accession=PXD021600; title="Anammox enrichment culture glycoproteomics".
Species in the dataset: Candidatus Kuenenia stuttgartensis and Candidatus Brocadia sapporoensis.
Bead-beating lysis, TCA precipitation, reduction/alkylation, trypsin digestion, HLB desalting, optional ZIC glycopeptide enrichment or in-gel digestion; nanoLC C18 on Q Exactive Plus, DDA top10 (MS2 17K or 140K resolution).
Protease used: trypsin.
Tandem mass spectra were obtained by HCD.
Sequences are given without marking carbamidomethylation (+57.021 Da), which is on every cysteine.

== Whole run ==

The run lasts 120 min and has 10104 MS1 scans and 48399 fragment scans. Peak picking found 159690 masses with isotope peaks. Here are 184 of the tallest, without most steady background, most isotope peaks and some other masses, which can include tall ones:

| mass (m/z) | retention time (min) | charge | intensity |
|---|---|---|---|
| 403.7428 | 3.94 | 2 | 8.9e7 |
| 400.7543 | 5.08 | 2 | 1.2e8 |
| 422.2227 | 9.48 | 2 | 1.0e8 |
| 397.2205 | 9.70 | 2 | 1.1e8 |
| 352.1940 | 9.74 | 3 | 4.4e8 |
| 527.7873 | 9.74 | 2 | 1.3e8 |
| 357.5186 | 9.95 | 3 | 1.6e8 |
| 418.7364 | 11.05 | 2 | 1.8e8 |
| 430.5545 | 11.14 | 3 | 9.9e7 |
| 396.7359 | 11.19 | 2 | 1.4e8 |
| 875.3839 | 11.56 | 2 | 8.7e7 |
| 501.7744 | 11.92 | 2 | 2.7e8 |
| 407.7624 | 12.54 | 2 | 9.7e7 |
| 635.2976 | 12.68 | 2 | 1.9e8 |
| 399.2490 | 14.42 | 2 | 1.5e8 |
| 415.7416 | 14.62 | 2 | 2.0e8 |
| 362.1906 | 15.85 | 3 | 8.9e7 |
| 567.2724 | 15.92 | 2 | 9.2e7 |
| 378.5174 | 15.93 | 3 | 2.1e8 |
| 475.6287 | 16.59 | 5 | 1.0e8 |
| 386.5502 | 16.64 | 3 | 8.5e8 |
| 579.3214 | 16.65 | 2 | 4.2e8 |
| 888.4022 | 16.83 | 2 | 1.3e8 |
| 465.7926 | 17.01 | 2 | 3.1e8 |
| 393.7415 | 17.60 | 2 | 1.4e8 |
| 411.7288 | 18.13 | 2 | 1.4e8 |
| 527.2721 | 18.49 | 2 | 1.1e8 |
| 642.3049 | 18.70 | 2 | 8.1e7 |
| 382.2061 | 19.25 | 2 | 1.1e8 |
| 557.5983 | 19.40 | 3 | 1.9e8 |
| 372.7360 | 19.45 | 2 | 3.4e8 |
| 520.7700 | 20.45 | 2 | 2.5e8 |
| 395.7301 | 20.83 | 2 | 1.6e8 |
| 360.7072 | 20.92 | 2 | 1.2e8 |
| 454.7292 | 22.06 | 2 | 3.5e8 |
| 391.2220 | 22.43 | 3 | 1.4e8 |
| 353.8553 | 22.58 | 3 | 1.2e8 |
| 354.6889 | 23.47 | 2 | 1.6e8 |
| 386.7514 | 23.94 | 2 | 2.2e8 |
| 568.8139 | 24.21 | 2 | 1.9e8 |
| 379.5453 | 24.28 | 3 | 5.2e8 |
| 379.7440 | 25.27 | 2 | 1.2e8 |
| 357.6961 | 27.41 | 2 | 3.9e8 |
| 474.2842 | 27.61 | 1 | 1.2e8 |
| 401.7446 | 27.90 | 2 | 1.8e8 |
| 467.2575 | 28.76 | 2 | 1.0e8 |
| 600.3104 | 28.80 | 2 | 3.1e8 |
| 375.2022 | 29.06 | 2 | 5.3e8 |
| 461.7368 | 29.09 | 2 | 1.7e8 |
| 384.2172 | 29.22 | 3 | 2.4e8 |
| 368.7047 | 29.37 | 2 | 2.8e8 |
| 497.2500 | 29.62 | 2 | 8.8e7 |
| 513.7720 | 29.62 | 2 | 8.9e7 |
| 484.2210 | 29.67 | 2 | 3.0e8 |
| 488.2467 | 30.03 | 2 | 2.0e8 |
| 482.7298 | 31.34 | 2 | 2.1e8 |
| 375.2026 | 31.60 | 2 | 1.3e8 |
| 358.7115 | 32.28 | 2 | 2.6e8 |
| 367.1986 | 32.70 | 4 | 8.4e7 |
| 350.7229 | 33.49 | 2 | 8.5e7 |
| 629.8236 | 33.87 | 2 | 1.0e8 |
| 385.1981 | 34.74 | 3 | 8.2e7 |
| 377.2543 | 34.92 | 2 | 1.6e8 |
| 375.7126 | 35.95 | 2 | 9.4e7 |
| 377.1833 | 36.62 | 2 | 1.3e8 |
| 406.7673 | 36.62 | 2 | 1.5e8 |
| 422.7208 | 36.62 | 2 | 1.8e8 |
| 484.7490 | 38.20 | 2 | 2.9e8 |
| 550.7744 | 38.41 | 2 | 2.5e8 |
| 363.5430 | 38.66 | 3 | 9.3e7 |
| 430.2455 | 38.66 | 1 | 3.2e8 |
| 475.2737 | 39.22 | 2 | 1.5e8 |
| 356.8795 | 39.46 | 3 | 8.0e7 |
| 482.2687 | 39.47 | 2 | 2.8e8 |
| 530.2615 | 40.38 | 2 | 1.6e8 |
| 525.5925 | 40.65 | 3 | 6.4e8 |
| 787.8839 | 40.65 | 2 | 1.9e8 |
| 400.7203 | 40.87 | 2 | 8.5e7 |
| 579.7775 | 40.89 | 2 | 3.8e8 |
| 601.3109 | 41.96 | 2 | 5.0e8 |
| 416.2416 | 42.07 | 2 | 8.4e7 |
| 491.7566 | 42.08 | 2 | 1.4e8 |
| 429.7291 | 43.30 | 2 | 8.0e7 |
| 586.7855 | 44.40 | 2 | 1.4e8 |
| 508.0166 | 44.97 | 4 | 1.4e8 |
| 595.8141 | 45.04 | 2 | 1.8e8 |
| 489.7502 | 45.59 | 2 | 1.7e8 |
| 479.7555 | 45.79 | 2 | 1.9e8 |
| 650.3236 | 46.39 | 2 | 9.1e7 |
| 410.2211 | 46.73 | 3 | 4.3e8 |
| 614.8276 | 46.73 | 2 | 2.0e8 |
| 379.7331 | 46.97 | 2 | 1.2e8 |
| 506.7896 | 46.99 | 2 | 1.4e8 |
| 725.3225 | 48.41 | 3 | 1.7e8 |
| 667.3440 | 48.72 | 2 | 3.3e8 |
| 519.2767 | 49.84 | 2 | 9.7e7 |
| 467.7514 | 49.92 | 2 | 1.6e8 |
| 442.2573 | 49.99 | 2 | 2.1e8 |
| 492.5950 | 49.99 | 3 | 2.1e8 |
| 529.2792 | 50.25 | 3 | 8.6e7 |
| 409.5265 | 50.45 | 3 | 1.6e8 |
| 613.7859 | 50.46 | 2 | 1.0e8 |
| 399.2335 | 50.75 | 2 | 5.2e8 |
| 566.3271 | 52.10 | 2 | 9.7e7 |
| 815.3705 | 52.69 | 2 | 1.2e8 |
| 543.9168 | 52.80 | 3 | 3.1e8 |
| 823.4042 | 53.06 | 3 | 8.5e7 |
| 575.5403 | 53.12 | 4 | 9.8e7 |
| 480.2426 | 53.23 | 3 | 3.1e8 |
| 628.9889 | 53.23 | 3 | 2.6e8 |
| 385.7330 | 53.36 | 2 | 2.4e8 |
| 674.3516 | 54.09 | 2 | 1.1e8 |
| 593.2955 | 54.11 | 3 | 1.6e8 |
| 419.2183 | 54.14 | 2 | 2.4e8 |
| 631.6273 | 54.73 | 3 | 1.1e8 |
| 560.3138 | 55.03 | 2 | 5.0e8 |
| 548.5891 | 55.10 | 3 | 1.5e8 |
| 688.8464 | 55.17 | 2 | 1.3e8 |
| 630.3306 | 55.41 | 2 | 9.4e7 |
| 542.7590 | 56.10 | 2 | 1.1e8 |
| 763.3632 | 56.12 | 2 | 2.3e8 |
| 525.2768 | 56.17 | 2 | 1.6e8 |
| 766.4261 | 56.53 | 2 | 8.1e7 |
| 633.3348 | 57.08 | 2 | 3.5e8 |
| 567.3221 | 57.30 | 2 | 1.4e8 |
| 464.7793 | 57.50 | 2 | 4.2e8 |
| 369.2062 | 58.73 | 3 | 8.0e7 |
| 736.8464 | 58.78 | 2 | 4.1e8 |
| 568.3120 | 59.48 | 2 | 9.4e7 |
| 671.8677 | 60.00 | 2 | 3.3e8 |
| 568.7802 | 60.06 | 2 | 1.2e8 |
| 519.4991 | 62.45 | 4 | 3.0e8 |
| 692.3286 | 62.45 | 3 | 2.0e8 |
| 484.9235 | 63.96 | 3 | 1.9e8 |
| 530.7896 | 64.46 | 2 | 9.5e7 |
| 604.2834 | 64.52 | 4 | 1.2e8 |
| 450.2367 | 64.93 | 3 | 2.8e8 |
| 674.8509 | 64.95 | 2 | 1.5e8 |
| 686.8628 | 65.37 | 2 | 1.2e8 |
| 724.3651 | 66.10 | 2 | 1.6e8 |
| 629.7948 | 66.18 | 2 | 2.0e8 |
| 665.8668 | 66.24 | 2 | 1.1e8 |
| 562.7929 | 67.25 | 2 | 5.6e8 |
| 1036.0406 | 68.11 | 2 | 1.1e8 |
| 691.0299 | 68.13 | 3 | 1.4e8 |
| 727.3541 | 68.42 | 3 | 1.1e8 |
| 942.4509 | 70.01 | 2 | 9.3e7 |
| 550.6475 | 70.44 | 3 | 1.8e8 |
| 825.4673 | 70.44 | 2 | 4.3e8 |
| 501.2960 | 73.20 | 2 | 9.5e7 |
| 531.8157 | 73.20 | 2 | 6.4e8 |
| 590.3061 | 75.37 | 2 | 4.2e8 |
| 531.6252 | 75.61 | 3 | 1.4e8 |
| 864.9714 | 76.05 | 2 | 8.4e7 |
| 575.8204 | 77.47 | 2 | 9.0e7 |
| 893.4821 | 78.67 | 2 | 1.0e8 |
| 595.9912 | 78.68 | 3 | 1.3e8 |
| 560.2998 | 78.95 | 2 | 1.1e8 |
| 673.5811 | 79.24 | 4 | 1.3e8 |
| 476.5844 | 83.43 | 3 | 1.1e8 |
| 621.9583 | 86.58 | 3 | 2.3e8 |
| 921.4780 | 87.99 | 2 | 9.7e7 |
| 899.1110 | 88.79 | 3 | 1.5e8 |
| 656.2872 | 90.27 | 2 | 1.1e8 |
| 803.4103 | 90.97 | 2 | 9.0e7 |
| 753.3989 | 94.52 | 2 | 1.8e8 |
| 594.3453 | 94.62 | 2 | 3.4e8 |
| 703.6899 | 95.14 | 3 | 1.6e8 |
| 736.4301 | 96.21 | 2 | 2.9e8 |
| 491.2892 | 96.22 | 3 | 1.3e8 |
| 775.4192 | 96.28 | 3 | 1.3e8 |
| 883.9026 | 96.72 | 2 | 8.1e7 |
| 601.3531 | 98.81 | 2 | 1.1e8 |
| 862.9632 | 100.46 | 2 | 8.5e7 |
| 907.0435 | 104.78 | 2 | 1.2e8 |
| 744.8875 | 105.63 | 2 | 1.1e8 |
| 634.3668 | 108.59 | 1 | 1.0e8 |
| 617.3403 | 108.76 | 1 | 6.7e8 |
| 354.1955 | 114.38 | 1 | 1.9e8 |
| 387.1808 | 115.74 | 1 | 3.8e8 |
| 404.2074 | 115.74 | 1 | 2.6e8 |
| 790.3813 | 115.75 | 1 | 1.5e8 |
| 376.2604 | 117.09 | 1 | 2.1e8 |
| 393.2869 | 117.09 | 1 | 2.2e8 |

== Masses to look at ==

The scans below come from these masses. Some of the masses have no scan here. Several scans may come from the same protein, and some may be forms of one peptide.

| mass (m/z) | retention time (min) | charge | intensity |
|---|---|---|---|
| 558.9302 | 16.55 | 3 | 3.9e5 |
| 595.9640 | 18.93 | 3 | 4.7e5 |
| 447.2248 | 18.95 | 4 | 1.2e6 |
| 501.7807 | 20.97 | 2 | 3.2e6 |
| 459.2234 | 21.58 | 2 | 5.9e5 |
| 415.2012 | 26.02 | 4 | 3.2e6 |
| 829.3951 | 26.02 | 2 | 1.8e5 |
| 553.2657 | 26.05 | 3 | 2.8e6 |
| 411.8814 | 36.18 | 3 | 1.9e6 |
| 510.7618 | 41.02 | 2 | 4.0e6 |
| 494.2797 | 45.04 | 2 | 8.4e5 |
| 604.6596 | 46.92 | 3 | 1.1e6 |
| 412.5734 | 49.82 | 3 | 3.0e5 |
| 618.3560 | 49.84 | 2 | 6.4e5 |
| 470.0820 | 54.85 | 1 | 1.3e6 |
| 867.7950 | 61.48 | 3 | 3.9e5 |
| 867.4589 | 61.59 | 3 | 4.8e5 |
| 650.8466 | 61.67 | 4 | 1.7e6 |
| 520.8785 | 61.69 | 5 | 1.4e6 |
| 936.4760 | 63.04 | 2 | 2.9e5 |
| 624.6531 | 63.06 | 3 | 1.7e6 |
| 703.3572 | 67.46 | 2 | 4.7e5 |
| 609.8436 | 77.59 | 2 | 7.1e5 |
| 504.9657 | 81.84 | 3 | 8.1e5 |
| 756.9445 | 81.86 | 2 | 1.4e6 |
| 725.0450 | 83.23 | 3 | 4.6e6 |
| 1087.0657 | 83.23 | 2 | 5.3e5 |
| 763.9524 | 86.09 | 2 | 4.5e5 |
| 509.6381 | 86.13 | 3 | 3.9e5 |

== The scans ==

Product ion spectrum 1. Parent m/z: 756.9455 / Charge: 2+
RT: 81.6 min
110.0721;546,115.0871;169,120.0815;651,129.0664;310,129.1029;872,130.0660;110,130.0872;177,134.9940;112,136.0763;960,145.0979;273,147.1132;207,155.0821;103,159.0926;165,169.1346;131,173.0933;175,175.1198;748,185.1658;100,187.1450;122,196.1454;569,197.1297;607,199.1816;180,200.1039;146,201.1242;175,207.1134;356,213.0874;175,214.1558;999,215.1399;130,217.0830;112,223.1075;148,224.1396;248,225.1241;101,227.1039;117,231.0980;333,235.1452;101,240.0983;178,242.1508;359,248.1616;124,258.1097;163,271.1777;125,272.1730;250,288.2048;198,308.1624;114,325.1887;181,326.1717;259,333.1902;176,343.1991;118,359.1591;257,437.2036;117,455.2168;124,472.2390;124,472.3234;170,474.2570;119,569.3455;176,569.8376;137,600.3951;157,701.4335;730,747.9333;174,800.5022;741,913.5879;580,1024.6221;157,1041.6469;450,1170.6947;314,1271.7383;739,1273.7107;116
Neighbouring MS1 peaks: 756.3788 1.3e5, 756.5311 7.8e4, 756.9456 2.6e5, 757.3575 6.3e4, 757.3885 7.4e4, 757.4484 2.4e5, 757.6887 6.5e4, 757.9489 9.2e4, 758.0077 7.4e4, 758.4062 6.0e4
Assignments: y1 at 175.1198, int(IT-CO) at 187.1450, int(IT-H2O) at 197.1297, int(QA) at 200.1039, int(VT) at 201.1242, int(TE-H2O) at 213.0874, a2 at 214.1558, int(IT) at 215.1399, b2-H2O at 224.1396, b2-NH3 at 225.1241, int(TE) at 231.0980, int(EQ-H2O) at 240.0983, b2 at 242.1508, int(EQ) at 258.1097, y2-NH3 at 271.1777, y2 at 288.2048, b3-H2O at 325.1887, b3-NH3 at 326.1717, b3 at 343.1991, int(TEQ) at 359.1591, b4-NH3 at 455.2168, b4 at 472.2390, y4 at 472.3234, y6 at 701.4335, precursor-H2O^2 at 747.9333, y7 at 800.5022, y8 at 913.5879, y9-NH3 at 1024.6221, y9 at 1041.6469, y10 at 1170.6947, y11 at 1271.7383
Top candidate: QITEQLVTQAILR (prob. 99%)

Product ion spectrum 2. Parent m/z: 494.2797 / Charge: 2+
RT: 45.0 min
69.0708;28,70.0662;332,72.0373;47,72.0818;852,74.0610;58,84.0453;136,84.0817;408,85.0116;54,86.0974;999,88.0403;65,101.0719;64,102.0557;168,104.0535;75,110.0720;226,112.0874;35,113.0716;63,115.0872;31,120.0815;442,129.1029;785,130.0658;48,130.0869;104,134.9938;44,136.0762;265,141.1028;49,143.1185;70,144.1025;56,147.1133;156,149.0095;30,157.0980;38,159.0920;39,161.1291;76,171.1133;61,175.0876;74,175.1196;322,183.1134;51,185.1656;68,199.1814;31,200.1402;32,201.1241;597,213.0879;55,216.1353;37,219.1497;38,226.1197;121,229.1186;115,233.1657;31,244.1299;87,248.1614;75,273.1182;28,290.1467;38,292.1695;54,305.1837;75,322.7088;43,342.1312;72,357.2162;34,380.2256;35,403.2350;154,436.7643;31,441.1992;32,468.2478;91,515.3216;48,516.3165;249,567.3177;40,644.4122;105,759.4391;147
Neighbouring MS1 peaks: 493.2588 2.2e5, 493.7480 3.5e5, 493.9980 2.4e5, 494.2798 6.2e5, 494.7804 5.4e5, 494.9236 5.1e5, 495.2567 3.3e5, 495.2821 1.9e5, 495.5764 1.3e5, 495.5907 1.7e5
Assignments: Imm-K-NH3 at 84.0817, Imm-L/I at 86.0974, a1 at 88.0403, Imm-R-NH3 at 112.0874, y1 at 175.1196, a2 at 201.1241, b2 at 229.1186, y2-NH3 at 273.1182, y2 at 290.1467, y5^2 at 322.7088, int(LDK) at 357.2162, y6^2 at 380.2256, y3 at 403.2350, y7^2 at 436.7643, y4 at 516.3165, b5-H2O at 567.3177, y5 at 644.4122, y6 at 759.4391
Top candidate: DLDKILDR (prob. 99%)

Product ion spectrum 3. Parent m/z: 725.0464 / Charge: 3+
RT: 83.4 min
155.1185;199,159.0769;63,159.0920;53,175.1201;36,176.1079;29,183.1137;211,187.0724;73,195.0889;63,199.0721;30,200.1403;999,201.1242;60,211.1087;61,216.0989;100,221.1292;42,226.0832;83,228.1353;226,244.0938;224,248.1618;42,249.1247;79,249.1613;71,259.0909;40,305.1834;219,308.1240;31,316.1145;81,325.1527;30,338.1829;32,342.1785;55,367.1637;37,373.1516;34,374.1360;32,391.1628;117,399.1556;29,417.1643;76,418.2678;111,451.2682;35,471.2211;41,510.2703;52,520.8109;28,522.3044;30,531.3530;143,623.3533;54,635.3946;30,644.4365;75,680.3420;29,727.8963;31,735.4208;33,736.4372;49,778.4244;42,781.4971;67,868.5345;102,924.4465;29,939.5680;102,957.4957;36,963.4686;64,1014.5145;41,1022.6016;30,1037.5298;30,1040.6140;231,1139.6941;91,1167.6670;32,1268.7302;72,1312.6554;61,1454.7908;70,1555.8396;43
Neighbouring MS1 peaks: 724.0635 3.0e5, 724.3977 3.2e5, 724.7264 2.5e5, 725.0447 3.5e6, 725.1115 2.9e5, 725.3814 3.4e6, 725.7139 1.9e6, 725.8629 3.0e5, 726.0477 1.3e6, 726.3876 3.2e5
Assignments: int(TG) at 159.0769, int(GE) at 187.0724, a2 at 200.1403, y4-NH3^2 at 201.1242, b2-NH3 at 211.1087, int(NE-CO) at 216.0989, int(FT-CO) at 221.1292, int(NE-H2O) at 226.0832, b2 at 228.1353, int(NE) at 244.0938, y2 at 248.1618, int(FT) at 249.1247, y3 at 305.1834, int(GEE) at 316.1145, b3-NH3 at 325.1527, int(SHI) at 338.1829, b3 at 342.1785, int(NEF-H2O) at 373.1516, int(NEF) at 391.1628, int(TGEE) at 417.1643, y4 at 418.2678, int(SHIL) at 451.2682, b4 at 471.2211, y10^2 at 520.8109, y5 at 531.3530, y6 at 644.4365, y14^2 at 727.8963, y15^2 at 778.4244, y7 at 781.4971, y8 at 868.5345, y9 at 939.5680, y10-H2O at 1022.6016, y10 at 1040.6140, y12 at 1268.7302, y14 at 1454.7908, y15 at 1555.8396
Top candidate: NINEFTGEEVTASHILIGTK (prob. 99%)

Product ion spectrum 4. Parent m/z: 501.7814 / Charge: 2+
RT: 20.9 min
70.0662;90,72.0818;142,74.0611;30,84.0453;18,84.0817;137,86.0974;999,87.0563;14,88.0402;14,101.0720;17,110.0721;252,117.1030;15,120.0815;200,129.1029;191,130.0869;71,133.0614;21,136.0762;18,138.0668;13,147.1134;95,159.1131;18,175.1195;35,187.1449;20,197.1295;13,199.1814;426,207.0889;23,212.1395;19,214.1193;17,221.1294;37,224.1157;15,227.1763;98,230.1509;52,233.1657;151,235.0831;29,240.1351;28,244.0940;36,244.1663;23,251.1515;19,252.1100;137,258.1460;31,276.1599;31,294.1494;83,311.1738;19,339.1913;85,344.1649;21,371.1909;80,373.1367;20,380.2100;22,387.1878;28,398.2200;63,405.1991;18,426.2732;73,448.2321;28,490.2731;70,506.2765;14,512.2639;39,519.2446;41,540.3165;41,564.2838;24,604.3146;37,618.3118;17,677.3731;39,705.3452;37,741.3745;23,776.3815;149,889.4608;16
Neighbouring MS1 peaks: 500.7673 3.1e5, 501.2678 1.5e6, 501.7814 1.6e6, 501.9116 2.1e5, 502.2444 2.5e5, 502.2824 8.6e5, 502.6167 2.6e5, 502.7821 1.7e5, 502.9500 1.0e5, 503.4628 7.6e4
Assignments: Imm-V at 72.0818, Imm-E-H2O at 84.0453, Imm-K-NH3 at 84.0817, Imm-L/I at 86.0974, Imm-N at 87.0563, y1-H2O at 129.1029, y1-NH3 at 130.0869, y1 at 147.1134, a2 at 199.1814, int(VN) at 214.1193, b2 at 227.1763, int(NE) at 244.0940, y2-H2O at 258.1460, y2 at 276.1599, int(NEE) at 373.1367, y3-H2O at 387.1878, y3 at 405.1991, y4 at 519.2446, y5 at 618.3118, y6 at 705.3452, y7 at 776.3815, y8 at 889.4608
Top candidate: IIASVNEEK (prob. 99%)
Probable second peptide in the scan: FIHNPVM(ox)K/2 at m/z 501.27, with y2 at 294.1494, b3 at 398.2200, y4 at 490.2731, b4 at 512.2639, y5 at 604.3146, y6 at 741.3745

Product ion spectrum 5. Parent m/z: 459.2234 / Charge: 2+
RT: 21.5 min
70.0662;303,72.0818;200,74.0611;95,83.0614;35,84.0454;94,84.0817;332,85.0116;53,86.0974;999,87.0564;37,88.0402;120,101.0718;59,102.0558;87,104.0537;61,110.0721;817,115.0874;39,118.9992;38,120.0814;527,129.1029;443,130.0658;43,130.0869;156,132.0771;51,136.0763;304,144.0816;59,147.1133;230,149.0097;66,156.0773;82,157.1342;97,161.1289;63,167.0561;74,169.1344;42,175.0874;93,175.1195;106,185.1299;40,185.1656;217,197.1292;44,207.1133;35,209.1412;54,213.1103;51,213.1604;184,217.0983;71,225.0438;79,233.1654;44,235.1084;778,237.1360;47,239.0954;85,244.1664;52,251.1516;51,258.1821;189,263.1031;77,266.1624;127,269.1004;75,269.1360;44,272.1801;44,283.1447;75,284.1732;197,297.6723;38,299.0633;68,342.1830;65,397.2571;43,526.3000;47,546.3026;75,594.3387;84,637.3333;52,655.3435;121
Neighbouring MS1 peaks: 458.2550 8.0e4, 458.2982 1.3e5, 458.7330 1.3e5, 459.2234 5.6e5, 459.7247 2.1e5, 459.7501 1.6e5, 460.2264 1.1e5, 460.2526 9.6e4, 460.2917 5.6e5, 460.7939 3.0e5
Assignments: Imm-E-H2O at 84.0454, Imm-K-NH3 at 84.0817, Imm-L/I at 86.0974, a1 at 88.0402, Imm-E at 102.0558, Imm-H at 110.0721, Imm-F at 120.0814, y1-H2O at 129.1029, y1-NH3 at 130.0869, y1 at 147.1133, a2 at 235.1084, int(IH) at 251.1516, b2 at 263.1031, y2-H2O at 266.1624, y2 at 284.1732, y3 at 397.2571, y4 at 526.3000, y5-H2O at 637.3333, y5 at 655.3435
Top candidate: DFEEIHK (prob. 98%)

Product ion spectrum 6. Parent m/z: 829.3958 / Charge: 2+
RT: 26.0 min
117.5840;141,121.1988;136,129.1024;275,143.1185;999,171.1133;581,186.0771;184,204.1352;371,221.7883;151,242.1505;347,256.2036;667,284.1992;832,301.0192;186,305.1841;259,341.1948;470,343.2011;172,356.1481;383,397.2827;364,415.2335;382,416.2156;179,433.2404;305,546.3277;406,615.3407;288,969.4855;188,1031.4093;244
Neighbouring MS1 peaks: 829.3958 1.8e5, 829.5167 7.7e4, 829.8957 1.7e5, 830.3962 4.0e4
Assignments: y1-H2O at 129.1024, a2 at 143.1185, b2 at 171.1133, y2 at 204.1352, b3 at 242.1505, y3 at 341.1948, b4 at 343.2011, y9 at 969.4855
Top candidate: AVATSGSDHGMGFVHGK (prob. 90%)

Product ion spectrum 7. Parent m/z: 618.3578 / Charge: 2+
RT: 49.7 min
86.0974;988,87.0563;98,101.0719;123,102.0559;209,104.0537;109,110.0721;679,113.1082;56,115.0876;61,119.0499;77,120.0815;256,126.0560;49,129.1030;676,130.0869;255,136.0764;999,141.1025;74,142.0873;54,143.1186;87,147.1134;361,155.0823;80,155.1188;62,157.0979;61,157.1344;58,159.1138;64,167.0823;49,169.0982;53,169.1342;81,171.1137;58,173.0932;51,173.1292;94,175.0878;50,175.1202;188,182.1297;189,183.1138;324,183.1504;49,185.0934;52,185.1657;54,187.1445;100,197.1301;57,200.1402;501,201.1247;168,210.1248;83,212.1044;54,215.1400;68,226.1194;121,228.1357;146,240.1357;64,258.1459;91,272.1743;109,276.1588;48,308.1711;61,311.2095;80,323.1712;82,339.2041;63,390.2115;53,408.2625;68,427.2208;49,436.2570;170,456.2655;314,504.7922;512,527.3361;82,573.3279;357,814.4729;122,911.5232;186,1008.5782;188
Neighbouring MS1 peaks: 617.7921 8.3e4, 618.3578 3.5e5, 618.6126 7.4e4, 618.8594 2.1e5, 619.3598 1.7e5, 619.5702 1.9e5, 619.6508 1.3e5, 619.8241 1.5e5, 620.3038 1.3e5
Assignments: Imm-L/I at 86.0974, a1 at 101.0719, Imm-E at 102.0559, y1-H2O at 129.1030, y1-NH3 at 130.0869, y1 at 147.1134, a2 at 200.1402, b2-H2O at 210.1248, int(PGA) at 226.1194, b2 at 228.1357, y2-H2O at 258.1459, y2 at 276.1588, int(PPGA) at 323.1712, int(PGAI) at 339.2041, int(PSLE) at 427.2208, int(PPGAI) at 436.2570, y9^2 at 456.2655, y10^2 at 504.7922, y5 at 573.3279, y8 at 814.4729, y9 at 911.5232, y10 at 1008.5782
Top candidate: QVPPGAIPSLEK (prob. 99%)

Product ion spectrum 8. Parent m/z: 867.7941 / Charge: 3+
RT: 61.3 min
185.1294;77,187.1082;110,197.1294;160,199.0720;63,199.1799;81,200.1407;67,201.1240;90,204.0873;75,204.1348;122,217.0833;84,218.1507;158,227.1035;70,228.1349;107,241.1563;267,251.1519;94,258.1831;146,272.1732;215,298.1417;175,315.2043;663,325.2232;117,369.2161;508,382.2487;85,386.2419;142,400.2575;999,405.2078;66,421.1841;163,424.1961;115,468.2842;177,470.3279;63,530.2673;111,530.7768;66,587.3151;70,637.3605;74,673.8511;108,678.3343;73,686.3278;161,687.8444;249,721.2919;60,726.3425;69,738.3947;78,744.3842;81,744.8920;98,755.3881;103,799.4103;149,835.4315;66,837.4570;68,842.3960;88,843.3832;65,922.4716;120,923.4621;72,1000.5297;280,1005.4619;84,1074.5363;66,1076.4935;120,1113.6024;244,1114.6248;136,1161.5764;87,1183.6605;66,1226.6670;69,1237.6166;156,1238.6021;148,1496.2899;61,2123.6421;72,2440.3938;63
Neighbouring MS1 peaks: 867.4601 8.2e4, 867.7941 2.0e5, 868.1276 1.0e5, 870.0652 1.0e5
Assignments: b2 at 187.1082, y2-H2O at 200.1407, y2-NH3 at 201.1240, y2 at 218.1507, b3-H2O at 298.1417, y3 at 315.2043, int(PVK) at 325.2232, y4-NH3 at 369.2161, y4 at 386.2419, int(TNHA) at 424.1961, b12^2 at 687.8444, y7 at 738.3947, b13^2 at 744.3842, b13^2 13C at 744.8920, y13-NH3^2 at 755.3881, y8 at 837.4570, y9 at 1000.5297, b10 at 1074.5363, y10 at 1113.6024, b11 at 1237.6166
Top candidate: VSEPVKTEFGYHLIYVTNHAPAK selected as M+1 (prob. 99%)

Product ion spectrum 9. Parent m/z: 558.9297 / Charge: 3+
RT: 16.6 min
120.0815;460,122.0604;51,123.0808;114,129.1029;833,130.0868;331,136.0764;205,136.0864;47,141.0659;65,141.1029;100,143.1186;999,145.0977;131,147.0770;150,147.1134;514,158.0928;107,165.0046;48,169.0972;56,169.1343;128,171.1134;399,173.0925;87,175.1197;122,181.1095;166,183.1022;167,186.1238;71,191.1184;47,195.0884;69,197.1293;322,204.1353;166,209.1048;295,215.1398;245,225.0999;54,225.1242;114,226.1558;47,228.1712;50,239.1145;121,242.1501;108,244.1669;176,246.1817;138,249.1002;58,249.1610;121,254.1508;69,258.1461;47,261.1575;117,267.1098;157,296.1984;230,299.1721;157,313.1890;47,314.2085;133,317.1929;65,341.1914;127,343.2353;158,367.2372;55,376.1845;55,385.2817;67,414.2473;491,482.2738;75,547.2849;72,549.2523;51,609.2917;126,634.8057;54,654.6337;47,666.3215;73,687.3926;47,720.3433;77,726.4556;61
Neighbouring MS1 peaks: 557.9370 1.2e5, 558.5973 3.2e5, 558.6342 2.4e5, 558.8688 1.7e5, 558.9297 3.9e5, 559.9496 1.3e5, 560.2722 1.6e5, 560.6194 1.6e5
Assignments: Imm-F at 120.0815, y1-H2O at 129.1029, y1-NH3 at 130.0868, a2 at 143.1186, y1 at 147.1134, b2 at 171.1134, y2-H2O at 186.1238, y2 at 204.1353, b3 at 242.1501, y3 at 341.1914
Top candidate: AVATSGSDHGM(ox)GFVHGK selected as M+1 (prob. 45%); else something else (prob. 55%)

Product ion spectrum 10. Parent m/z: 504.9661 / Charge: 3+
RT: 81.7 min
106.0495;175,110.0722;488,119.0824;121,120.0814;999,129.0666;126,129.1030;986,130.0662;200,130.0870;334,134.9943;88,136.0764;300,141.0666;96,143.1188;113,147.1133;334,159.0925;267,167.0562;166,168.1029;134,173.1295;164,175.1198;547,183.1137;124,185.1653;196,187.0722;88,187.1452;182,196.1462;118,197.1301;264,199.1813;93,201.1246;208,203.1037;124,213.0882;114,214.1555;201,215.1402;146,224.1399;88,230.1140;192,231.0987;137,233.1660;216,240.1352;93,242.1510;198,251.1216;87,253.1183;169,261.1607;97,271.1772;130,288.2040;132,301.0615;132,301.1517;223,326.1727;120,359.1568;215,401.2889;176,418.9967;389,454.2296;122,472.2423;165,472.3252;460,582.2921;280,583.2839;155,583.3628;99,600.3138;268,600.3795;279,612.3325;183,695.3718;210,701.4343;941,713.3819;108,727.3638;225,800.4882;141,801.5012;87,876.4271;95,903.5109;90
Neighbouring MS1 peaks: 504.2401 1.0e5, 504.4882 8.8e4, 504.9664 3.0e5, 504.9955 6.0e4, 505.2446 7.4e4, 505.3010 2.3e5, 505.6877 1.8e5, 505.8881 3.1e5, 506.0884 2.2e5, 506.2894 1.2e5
Same neutral mass as scan 1, in a different charge state and at about the same time. Shared peaks include that scan's b2, b4, y1, y2, y4 and y6.
Assignments: y1 at 175.1198, a2 at 214.1555, b2-H2O at 224.1399, b2 at 242.1510, y2-NH3 at 271.1772, y2 at 288.2040, int(TQA) at 301.1517, b3-NH3 at 326.1727, int(TEQ) at 359.1568, y3 at 401.2889, b4-H2O at 454.2296, b4 at 472.2423, y4 at 472.3252, b5-H2O at 582.2921, y5-NH3 at 583.3628, y5 at 600.3795, b6-H2O at 695.3718, y6 at 701.4343, b6 at 713.3819
Top candidate: QITEQLVTQAILR (prob. 99%)

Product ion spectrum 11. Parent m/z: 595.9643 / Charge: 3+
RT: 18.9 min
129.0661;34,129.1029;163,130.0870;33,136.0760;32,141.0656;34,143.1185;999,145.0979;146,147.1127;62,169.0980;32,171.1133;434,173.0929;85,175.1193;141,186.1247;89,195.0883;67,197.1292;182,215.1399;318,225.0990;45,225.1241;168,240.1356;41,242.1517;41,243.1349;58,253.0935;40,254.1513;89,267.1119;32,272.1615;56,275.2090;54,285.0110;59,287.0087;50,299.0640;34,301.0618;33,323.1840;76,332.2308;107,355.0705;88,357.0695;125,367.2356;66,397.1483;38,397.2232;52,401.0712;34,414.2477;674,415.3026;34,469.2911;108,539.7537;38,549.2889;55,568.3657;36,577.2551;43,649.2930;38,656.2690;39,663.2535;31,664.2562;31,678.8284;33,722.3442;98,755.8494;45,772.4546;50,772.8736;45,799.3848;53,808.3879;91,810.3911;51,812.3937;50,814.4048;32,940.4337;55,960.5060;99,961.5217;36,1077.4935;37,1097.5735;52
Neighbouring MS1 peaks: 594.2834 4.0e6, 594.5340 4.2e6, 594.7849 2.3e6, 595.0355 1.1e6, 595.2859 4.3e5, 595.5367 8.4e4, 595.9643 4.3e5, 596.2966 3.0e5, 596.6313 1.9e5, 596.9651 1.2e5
Against scan 6, this peptide measures about 128.09 Da heavier. Recurring here: that scan's b2 and b3. Shifted by that mass: that scan's y2 to 332.2308 (y3 here), y3 to 469.2911 (y4 here), y9 to 1097.5735 (y10 here).
Assignments: y1-H2O at 129.1029, y1-NH3 at 130.0870, a2 at 143.1185, y1 at 147.1127, b2 at 171.1133, b3 at 242.1517, int(VAT-H2O) at 254.1513, int(VAT) at 272.1615, y2 at 275.2090, int(HGK) at 323.1840, y3 at 332.2308, int(GSDH) at 397.1483, y4 at 469.2911, y10^2 at 549.2889, y5 at 568.3657, y13^2 at 678.8284, y14^2 at 722.3442, y7 at 772.4546, y15^2 at 772.8736, y16-H2O^2 at 799.3848, y16^2 at 808.3879, y9 at 960.5060, y10 at 1097.5735
Top candidate: AVATSGSDHGMGFVHGKK (prob. 99%)

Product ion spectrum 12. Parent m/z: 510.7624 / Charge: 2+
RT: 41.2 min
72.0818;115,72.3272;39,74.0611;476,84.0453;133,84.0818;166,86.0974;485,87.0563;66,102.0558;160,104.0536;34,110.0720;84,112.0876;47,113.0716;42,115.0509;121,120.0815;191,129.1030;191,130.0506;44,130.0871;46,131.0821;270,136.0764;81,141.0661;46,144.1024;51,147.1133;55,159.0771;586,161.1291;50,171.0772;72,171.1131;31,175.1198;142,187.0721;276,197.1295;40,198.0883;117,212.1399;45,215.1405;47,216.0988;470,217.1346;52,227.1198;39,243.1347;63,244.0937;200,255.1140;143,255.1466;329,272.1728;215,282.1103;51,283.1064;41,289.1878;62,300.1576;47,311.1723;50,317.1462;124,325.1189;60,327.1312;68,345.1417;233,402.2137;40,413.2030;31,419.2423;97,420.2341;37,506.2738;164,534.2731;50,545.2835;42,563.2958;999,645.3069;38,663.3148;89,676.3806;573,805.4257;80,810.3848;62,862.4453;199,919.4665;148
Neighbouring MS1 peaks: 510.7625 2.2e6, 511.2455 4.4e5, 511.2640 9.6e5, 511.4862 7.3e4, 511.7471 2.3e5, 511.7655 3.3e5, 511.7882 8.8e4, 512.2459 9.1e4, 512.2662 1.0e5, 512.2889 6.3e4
Assignments: a1 at 74.0611, Imm-E-H2O at 84.0453, Imm-L/I at 86.0974, int(GG-CO) at 87.0563, Imm-E at 102.0558, Imm-R-NH3 at 112.0876, int(GG) at 115.0509, Imm-F at 120.0815, a2 at 131.0821, b2-H2O at 141.0661, b2 at 159.0771, int(LG) at 171.1131, y1 at 175.1198, int(GE) at 187.0721, b3-H2O at 198.0883, int(EL-CO) at 215.1405, b3 at 216.0988, int(EL) at 243.1347, int(GGE) at 244.0937, y2-NH3 at 255.1466, y2 at 272.1728, int(GEL) at 300.1576, a4 at 317.1462, b4-H2O at 327.1312, b4 at 345.1417, y3-NH3 at 402.2137, y3 at 419.2423, y4 at 506.2738, y5-H2O at 545.2835, y5 at 563.2958, y6 at 676.3806, y7 at 805.4257, y8 at 862.4453, y9 at 919.4665
Top candidate: TGGELGSFPR (prob. 99%)

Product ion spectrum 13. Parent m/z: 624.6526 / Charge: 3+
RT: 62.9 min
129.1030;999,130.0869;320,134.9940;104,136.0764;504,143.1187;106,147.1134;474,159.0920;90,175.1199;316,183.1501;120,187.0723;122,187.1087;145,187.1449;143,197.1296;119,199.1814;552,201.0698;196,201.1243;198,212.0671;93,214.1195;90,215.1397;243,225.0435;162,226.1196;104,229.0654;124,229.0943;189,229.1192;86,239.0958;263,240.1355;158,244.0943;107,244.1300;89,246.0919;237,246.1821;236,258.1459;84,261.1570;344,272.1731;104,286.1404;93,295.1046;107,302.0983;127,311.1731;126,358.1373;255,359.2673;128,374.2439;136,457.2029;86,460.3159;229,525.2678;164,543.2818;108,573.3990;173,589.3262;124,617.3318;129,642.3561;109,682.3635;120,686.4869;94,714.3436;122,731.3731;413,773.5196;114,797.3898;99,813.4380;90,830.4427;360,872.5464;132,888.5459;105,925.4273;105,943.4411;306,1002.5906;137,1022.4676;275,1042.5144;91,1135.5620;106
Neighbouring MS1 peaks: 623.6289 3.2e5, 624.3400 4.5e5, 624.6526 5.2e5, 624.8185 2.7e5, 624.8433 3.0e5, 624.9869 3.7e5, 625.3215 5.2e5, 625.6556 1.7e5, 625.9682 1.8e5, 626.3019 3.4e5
Assignments: y1-H2O at 129.1030, y1-NH3 at 130.0869, y1 at 147.1134, b2-H2O at 240.1355, y2-NH3 at 244.1300, b2 at 258.1459, y2 at 261.1570, int(GLD) at 286.1404, int(ADD) at 302.0983, int(NNE) at 358.1373, y3 at 374.2439, b5-H2O at 525.2678, b5 at 543.2818, y5 at 617.3318, b6 at 642.3561, y6-NH3 at 714.3436, y6 at 731.3731, b15-H2O^2 at 797.3898, y7 at 830.4427, b9-H2O at 925.4273, b9 at 943.4411, b10 at 1042.5144
Top candidate: EKGLDVADDVVNNEINK (prob. 99%)

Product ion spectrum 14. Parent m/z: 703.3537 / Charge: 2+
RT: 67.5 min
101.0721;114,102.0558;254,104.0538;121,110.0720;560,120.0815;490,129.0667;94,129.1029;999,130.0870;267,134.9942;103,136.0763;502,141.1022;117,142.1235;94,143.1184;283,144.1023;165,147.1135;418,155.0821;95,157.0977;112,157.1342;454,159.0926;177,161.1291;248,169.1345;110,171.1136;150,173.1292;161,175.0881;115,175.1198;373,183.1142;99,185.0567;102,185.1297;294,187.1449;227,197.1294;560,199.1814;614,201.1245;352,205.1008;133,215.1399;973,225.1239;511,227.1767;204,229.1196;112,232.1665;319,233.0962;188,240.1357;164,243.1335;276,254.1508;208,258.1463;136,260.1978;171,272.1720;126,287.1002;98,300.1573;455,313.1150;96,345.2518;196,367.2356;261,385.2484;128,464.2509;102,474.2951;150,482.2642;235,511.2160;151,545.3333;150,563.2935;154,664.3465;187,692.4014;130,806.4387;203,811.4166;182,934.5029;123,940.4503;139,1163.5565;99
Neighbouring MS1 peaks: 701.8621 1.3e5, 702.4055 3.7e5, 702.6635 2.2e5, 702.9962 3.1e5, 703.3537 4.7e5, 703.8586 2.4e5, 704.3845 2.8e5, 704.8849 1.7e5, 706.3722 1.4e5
Assignments: no ion series assigned
Top candidate: not identified

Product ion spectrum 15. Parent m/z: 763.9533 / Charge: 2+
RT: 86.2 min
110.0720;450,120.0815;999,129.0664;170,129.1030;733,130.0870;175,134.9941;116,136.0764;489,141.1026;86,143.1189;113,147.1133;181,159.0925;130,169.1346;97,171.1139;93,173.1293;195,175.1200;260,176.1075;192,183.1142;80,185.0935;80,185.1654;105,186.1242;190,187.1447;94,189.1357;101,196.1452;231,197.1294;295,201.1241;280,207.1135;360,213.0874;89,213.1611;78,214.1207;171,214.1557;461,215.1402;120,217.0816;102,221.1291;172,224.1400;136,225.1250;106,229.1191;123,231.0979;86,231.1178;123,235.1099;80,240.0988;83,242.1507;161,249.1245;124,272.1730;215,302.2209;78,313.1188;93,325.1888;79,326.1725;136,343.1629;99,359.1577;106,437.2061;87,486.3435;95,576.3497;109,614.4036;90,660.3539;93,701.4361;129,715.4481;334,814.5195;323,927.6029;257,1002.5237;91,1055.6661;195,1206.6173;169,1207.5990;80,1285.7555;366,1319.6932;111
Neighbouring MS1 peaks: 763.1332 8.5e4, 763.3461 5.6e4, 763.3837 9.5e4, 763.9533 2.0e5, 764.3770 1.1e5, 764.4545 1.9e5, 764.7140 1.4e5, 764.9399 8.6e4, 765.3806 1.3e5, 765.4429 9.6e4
Against scan 10, the neutral mass is about 14.02 Da heavier. Shared peaks include that scan's b2. Shifted by that mass: scan 10's y1 to 189.1357, y2 to 302.2209, y4 to 486.3435, y5 to 614.4036, y6 to 715.4481.
Assignments: y1 at 189.1357, a2 at 214.1557, b2-H2O at 224.1400, b2-NH3 at 225.1250, b2 at 242.1507, y2 at 302.2209, b3-H2O at 325.1888, b3-NH3 at 326.1725, int(TEQ) at 359.1577, y4 at 486.3435, y5 at 614.4036, y6 at 715.4481, y7 at 814.5195, y8 at 927.6029, y9 at 1055.6661, y11 at 1285.7555
Top candidate: QITEQLVTQAILR(me) (prob. 85%); else something else (prob. 15%)

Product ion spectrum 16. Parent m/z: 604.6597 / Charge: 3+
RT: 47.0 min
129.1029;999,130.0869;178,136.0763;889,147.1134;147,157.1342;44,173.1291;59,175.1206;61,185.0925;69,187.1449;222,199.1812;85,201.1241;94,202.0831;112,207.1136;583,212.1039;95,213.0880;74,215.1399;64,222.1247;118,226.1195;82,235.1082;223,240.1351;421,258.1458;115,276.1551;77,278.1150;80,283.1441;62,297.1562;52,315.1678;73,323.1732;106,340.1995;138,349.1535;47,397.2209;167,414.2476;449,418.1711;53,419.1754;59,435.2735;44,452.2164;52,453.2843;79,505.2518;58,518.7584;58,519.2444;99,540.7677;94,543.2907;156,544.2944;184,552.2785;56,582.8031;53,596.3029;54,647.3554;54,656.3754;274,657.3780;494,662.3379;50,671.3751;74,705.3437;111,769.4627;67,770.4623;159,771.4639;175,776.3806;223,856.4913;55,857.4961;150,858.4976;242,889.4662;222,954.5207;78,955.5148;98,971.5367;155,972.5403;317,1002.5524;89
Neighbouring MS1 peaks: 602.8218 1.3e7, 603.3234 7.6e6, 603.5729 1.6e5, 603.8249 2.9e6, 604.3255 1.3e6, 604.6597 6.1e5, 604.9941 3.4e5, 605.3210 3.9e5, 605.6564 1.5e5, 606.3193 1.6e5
Assignments: y1-H2O at 129.1029, y1-NH3 at 130.0869, y1 at 147.1134, b2-H2O at 240.1351, b2 at 258.1458, y2 at 276.1551, b4-H2O at 452.2164, y4 at 519.2444, y12^2 at 671.3751, y6 at 705.3437, y7 at 776.3806, y8 at 889.4662, y9 at 1002.5524
Top candidate: EKPDPNKIIASVNEEK selected as M+1 (prob. 99%)

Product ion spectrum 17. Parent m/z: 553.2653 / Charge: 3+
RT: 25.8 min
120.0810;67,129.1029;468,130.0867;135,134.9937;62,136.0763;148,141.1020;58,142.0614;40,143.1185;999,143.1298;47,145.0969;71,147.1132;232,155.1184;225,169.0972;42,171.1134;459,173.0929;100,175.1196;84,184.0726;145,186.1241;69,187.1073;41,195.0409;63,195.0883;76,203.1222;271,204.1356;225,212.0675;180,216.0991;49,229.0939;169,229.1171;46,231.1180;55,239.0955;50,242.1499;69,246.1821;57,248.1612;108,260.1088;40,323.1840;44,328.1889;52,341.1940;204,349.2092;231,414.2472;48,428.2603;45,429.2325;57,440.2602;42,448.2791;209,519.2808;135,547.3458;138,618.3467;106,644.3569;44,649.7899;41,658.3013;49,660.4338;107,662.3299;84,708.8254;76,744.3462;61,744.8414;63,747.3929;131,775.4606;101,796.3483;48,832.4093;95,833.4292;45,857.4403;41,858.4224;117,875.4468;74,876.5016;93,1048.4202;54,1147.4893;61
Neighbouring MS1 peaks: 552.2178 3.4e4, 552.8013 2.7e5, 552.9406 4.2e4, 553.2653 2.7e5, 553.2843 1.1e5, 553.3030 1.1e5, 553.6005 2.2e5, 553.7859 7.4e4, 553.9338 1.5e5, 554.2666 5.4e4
The same neutral mass as scan 6, in a different charge state and at about the same time. Recurring here: that scan's b2, b3, y2 and y3.
Assignments: Imm-F at 120.0810, y1-H2O at 129.1029, y1-NH3 at 130.0867, a2 at 143.1185, y1 at 147.1132, b2 at 171.1134, y2-H2O at 186.1241, y2-NH3 at 187.1073, y2 at 204.1356, b3 at 242.1499, y3-H2O at 323.1840, y3 at 341.1940, y4 at 440.2602, y6 at 644.3569, y13-NH3^2 at 649.7899, y13^2 at 658.3013, y14^2 at 708.8254, y15^2 at 744.3462, y15^2 13C at 744.8414, y8 at 832.4093
Top candidate: AVATSGSDHGMGFVHGK (prob. 99%)

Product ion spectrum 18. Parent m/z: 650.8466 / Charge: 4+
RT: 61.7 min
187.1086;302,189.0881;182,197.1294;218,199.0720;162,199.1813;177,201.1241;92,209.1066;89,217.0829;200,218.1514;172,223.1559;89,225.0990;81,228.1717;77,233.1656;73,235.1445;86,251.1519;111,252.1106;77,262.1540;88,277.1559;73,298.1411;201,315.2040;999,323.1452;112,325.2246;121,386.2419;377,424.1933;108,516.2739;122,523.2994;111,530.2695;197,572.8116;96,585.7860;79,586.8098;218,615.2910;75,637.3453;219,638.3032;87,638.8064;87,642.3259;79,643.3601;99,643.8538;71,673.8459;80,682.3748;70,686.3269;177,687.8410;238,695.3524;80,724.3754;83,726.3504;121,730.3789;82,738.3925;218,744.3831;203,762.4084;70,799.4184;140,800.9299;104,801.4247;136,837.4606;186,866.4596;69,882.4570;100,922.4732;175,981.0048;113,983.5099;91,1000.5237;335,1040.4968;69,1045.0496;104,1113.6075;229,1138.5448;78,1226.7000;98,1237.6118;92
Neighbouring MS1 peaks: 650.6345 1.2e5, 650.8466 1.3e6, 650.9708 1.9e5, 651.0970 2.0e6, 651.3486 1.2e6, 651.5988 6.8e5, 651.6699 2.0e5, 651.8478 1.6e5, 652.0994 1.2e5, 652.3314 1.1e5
Assignments: b2 at 187.1086, int(SE-CO) at 189.0881, int(PV) at 197.1294, int(SE-H2O) at 199.0720, y2-NH3 at 201.1241, int(SE) at 217.0829, y2 at 218.1514, int(HL-CO) at 223.1559, int(VK) at 228.1717, int(HL) at 251.1519, int(NH) at 252.1106, y5^2 at 262.1540, int(IY) at 277.1559, b3-H2O at 298.1411, y3 at 315.2040, int(NHA) at 323.1452, int(PVK) at 325.2246, y4 at 386.2419, int(TNHA) at 424.1933, y5 at 523.2994, y6 at 637.3453, y12^2 at 682.3748, b12^2 at 687.8410, y7 at 738.3925, b13^2 at 744.3831, y20^3 at 762.4084, b14^2 at 800.9299, b14^2 13C at 801.4247, y8 at 837.4606, b15^2 at 882.4570, y17^2 at 981.0048, y9 at 1000.5237, y18^2 at 1045.0496, y10 at 1113.6075, y11 at 1226.7000, b11 at 1237.6118
Top candidate: VSEPVKTEFGYHLIYVTNHAPAK (prob. 99%)

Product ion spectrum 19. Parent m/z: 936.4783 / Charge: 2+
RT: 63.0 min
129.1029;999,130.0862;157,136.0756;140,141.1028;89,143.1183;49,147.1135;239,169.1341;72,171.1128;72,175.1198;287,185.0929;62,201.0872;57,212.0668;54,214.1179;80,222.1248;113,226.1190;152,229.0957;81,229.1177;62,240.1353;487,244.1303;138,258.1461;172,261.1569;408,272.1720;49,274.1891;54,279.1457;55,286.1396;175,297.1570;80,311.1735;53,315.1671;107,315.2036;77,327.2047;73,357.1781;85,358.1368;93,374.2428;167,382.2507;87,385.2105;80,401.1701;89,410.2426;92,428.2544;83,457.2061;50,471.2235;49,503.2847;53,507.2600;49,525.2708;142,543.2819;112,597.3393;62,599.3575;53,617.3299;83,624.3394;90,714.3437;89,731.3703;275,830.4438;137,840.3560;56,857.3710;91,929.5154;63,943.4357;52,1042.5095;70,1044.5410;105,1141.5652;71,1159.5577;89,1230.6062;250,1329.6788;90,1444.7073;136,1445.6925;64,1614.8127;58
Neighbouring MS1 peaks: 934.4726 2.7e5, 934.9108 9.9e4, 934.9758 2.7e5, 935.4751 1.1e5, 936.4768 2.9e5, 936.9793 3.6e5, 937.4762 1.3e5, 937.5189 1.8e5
The same neutral mass as scan 13, at another charge and at about the same time. Recurring here: that scan's b9, b10, y1, y2, y3, y5, y6 and y7.
Assignments: y1-H2O at 129.1029, y1-NH3 at 130.0862, int(GL-CO) at 143.1183, y1 at 147.1135, int(GL) at 171.1128, int(NN) at 229.0957, int(LD) at 229.1177, b2-H2O at 240.1353, y2-NH3 at 244.1303, b2 at 258.1461, y2 at 261.1569, int(GLD) at 286.1396, b3-H2O at 297.1570, b3 at 315.1671, int(NEI) at 357.1781, int(NNE) at 358.1368, y3 at 374.2428, int(GLDV) at 385.2105, int(DVAD) at 401.1701, b4-H2O at 410.2426, b4 at 428.2544, int(VNNE) at 457.2061, int(NNEI) at 471.2235, y4 at 503.2847, b5-H2O at 525.2708, b5 at 543.2819, y5 at 617.3299, b6-H2O at 624.3394, y6-NH3 at 714.3437, y6 at 731.3703, y7 at 830.4438, y8 at 929.5154, b9 at 943.4357, b10 at 1042.5095, y9 at 1044.5410, b11 at 1141.5652, y10 at 1159.5577, y11 at 1230.6062, y12 at 1329.6788, y13 at 1444.7073, y15 at 1614.8127
Top candidate: EKGLDVADDVVNNEINK (prob. 99%)

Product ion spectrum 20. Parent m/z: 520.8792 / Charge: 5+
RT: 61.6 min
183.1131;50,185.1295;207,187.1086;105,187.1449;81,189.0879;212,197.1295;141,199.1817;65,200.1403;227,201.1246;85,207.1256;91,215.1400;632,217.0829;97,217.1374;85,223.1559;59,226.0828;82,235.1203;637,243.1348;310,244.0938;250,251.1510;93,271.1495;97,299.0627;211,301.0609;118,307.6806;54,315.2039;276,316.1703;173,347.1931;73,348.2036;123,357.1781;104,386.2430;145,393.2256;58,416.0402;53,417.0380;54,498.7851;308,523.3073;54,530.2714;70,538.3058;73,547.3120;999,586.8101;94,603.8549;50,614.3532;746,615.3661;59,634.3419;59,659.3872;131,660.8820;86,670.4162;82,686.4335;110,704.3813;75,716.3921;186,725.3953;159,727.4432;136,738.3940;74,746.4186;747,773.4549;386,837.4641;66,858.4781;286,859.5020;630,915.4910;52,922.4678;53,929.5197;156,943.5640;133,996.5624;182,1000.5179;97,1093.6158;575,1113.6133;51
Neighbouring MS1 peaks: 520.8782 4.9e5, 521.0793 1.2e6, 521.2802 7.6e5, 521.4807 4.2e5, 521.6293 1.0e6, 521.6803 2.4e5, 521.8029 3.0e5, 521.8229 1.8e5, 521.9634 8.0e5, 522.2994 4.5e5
Same neutral mass as scan 18, at another charge and at about the same time. Recurring here: that scan's b2, y3, y4, y5, y7, y8, y9 and y10.
Assignments: b2 at 187.1086, y2-H2O at 200.1403, y2-NH3 at 201.1246, y3 at 315.2039, y4 at 386.2430, y5 at 523.3073, y7 at 738.3940, y8 at 837.4641, y9 at 1000.5179, y10 at 1113.6133
Top candidate: VSEPVKTEFGYHLIYVTNHAPAK (prob. 90%)
Probable second peptide in the scan: IENIPHISSGNLLR/3 at m/z 521.63, with b2 at 243.1348, b3 at 357.1781, y6 at 659.3872, b6 at 704.3813, y7 at 746.4186, y8 at 859.5020, y9 at 996.5624, y10 at 1093.6158

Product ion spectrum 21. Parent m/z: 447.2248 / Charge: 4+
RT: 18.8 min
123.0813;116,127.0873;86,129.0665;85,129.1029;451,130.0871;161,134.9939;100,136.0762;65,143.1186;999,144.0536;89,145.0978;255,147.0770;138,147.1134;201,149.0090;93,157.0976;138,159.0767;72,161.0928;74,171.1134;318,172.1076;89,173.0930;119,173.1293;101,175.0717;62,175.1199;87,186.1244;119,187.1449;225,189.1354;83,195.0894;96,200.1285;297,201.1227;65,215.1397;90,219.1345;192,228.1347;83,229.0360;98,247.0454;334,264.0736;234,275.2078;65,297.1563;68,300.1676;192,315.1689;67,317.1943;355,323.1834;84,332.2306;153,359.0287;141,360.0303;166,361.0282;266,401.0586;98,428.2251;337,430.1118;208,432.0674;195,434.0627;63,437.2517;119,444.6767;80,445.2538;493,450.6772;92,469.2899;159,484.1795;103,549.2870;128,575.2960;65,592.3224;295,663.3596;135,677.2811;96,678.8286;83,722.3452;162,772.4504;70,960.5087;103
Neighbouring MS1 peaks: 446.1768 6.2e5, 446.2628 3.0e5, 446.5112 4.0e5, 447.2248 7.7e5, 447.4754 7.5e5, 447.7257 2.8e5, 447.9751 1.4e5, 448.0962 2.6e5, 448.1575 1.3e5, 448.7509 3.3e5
The same neutral mass as scan 11, at another charge and at about the same time. Recurring here: scan 11's y2, y3, y4, y7, y9, y10^2, y13^2 and y14^2.
Assignments: y1-H2O at 129.1029, y1-NH3 at 130.0871, a2 at 143.1186, y1 at 147.1134, b2 at 171.1134, y2 at 275.2078, int(HGK) at 323.1834, y3 at 332.2306, y4 at 469.2899, y10^2 at 549.2870, y13^2 at 678.8286, y14^2 at 722.3452, y7 at 772.4504, y9 at 960.5087
Top candidate: AVATSGSDHGMGFVHGKK (prob. 99%)

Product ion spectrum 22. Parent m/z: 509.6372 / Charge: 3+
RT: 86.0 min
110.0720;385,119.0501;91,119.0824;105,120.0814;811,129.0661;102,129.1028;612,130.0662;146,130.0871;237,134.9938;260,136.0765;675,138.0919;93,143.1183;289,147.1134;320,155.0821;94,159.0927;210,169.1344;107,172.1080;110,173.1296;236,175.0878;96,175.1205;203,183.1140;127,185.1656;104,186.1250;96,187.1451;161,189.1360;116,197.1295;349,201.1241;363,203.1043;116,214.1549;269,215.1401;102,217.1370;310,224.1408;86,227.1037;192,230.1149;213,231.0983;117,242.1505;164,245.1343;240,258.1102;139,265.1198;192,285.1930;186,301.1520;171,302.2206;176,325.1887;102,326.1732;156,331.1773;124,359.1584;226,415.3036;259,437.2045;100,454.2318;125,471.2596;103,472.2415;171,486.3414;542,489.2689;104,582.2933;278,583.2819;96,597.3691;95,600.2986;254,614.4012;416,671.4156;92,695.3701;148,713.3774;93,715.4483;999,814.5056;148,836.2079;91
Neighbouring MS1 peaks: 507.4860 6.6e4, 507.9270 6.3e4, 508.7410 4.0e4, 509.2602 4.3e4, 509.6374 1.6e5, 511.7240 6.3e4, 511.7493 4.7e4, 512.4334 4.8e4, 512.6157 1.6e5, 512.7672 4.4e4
The same neutral mass as scan 15, at another charge and at about the same time. The peaks in common include scan 15's b2, y1, y2, y4, y5 and y6.
Assignments: y1-NH3 at 172.1080, y1 at 189.1360, a2 at 214.1549, b2-H2O at 224.1408, b2 at 242.1505, y2-NH3 at 285.1930, int(TQA) at 301.1520, y2 at 302.2206, b3-H2O at 325.1887, b3-NH3 at 326.1732, int(TEQ) at 359.1584, y3 at 415.3036, b4-H2O at 454.2318, b4 at 472.2415, y4 at 486.3414, b5-H2O at 582.2933, y5-NH3 at 597.3691, b5 at 600.2986, y5 at 614.4012, b6-H2O at 695.3701, b6 at 713.3774, y6 at 715.4483
Top candidate: QITEQLVTQAILR(me) (prob. 90%)

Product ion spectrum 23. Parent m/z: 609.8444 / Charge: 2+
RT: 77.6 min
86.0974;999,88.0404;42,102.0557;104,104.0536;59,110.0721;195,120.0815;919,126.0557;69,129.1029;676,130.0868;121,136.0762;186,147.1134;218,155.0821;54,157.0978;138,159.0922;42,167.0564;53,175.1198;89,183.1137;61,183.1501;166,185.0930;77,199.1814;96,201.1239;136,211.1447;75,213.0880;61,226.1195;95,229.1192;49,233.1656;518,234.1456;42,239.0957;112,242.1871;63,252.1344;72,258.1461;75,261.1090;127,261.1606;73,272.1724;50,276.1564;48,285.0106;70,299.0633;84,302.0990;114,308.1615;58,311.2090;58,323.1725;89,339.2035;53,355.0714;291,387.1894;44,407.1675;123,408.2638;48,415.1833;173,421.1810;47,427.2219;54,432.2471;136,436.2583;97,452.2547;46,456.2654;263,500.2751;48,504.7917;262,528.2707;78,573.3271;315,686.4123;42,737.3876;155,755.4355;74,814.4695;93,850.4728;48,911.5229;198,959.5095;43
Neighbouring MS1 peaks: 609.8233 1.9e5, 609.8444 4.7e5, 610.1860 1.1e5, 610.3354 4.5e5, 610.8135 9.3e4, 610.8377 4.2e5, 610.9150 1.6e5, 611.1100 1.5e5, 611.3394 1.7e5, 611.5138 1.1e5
Against scan 7, the neutral mass is about 17.03 Da lighter. Shared peaks include that scan's y1, y2, y5, y8, y9, y9^2 and y10^2.
Assignments: Imm-L/I at 86.0974, Imm-E at 102.0557, y1-H2O at 129.1029, y1-NH3 at 130.0868, y1 at 147.1134, a2 at 183.1137, int(PGA) at 226.1195, int(PPG) at 252.1344, y2-H2O at 258.1461, y2 at 276.1564, b3 at 308.1615, int(PPGA) at 323.1725, int(PGAI) at 339.2035, int(PSLE) at 427.2219, int(PPGAI) at 436.2583, y9^2 at 456.2654, y10^2 at 504.7917, y5 at 573.3271, y6 at 686.4123, y8 at 814.4695, y9 at 911.5229
Top candidate: (pyro)-QVPPGAIPSLEK (prob. 99%)

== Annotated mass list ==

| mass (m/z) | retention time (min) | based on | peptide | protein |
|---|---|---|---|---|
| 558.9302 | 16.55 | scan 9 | AVATSGSDHGM(ox)GFVHGK selected as M+1 (only a guess) | PpiC domain-containing protein (Q1Q1H0), if the peptide is right |
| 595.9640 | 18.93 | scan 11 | AVATSGSDHGMGFVHGKK | PpiC domain-containing protein (Q1Q1H0) |
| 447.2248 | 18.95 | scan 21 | AVATSGSDHGMGFVHGKK | PpiC domain-containing protein (Q1Q1H0) |
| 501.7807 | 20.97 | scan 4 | IIASVNEEK | PpiC domain-containing protein (Q1Q1H0) |
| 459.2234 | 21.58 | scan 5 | DFEEIHK | PpiC domain-containing protein (Q1Q1H0) |
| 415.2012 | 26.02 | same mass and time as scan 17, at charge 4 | AVATSGSDHGMGFVHGK | PpiC domain-containing protein (Q1Q1H0) |
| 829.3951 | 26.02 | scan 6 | AVATSGSDHGMGFVHGK | PpiC domain-containing protein (Q1Q1H0) |
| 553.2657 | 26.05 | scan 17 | AVATSGSDHGMGFVHGK | PpiC domain-containing protein (Q1Q1H0) |
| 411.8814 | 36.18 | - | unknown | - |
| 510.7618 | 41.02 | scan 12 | TGGELGSFPR | PpiC domain-containing protein (Q1Q1H0) |
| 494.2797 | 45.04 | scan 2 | DLDKILDR | PpiC domain-containing protein (Q1Q1H0) |
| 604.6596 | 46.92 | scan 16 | EKPDPNKIIASVNEEK selected as M+1 | PpiC domain-containing protein (Q1Q1H0) |
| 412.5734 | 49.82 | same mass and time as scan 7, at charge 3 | QVPPGAIPSLEK | PpiC domain-containing protein (Q1Q1H0) |
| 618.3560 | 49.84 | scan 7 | QVPPGAIPSLEK | PpiC domain-containing protein (Q1Q1H0) |
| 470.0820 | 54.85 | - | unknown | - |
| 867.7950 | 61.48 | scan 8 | VSEPVKTEFGYHLIYVTNHAPAK selected as M+1 | PpiC domain-containing protein (Q1Q1H0) |
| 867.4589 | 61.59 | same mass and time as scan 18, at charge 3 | VSEPVKTEFGYHLIYVTNHAPAK | PpiC domain-containing protein (Q1Q1H0) |
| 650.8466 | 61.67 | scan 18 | VSEPVKTEFGYHLIYVTNHAPAK | PpiC domain-containing protein (Q1Q1H0) |
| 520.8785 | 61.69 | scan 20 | VSEPVKTEFGYHLIYVTNHAPAK | PpiC domain-containing protein (Q1Q1H0) |
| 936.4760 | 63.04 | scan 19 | EKGLDVADDVVNNEINK | PpiC domain-containing protein (Q1Q1H0) |
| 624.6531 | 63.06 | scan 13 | EKGLDVADDVVNNEINK | PpiC domain-containing protein (Q1Q1H0) |
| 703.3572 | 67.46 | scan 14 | unknown | - |
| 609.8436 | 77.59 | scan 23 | (pyro)-QVPPGAIPSLEK | PpiC domain-containing protein (Q1Q1H0) |
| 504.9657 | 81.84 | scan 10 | QITEQLVTQAILR | PpiC domain-containing protein (Q1Q1H0) |
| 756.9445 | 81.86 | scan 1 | QITEQLVTQAILR | PpiC domain-containing protein (Q1Q1H0) |
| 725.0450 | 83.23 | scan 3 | NINEFTGEEVTASHILIGTK | PpiC domain-containing protein (Q1Q1H0) |
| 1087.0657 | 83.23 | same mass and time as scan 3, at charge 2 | NINEFTGEEVTASHILIGTK | PpiC domain-containing protein (Q1Q1H0) |
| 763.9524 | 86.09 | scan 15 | QITEQLVTQAILR(me) | PpiC domain-containing protein (Q1Q1H0) |
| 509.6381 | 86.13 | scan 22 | QITEQLVTQAILR(me) | PpiC domain-containing protein (Q1Q1H0) |

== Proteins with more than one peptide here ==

- Scans 1, 2, 3, 4, 5, 6, 7, 8, 10, 11, 12, 13, 15, 16, 17, 18, 19, 20, 21, 22 and 23: 12 peptides of PpiC domain-containing protein (kuste3099, Q1Q1H0, Kuenenia stuttgartiensis). These scans cover residues 103-109, 119-152, 157-164, 168-192, 197-213, 273-292, 335-344 and 364-386 of its 424 residues. Scan 9 may belong here too.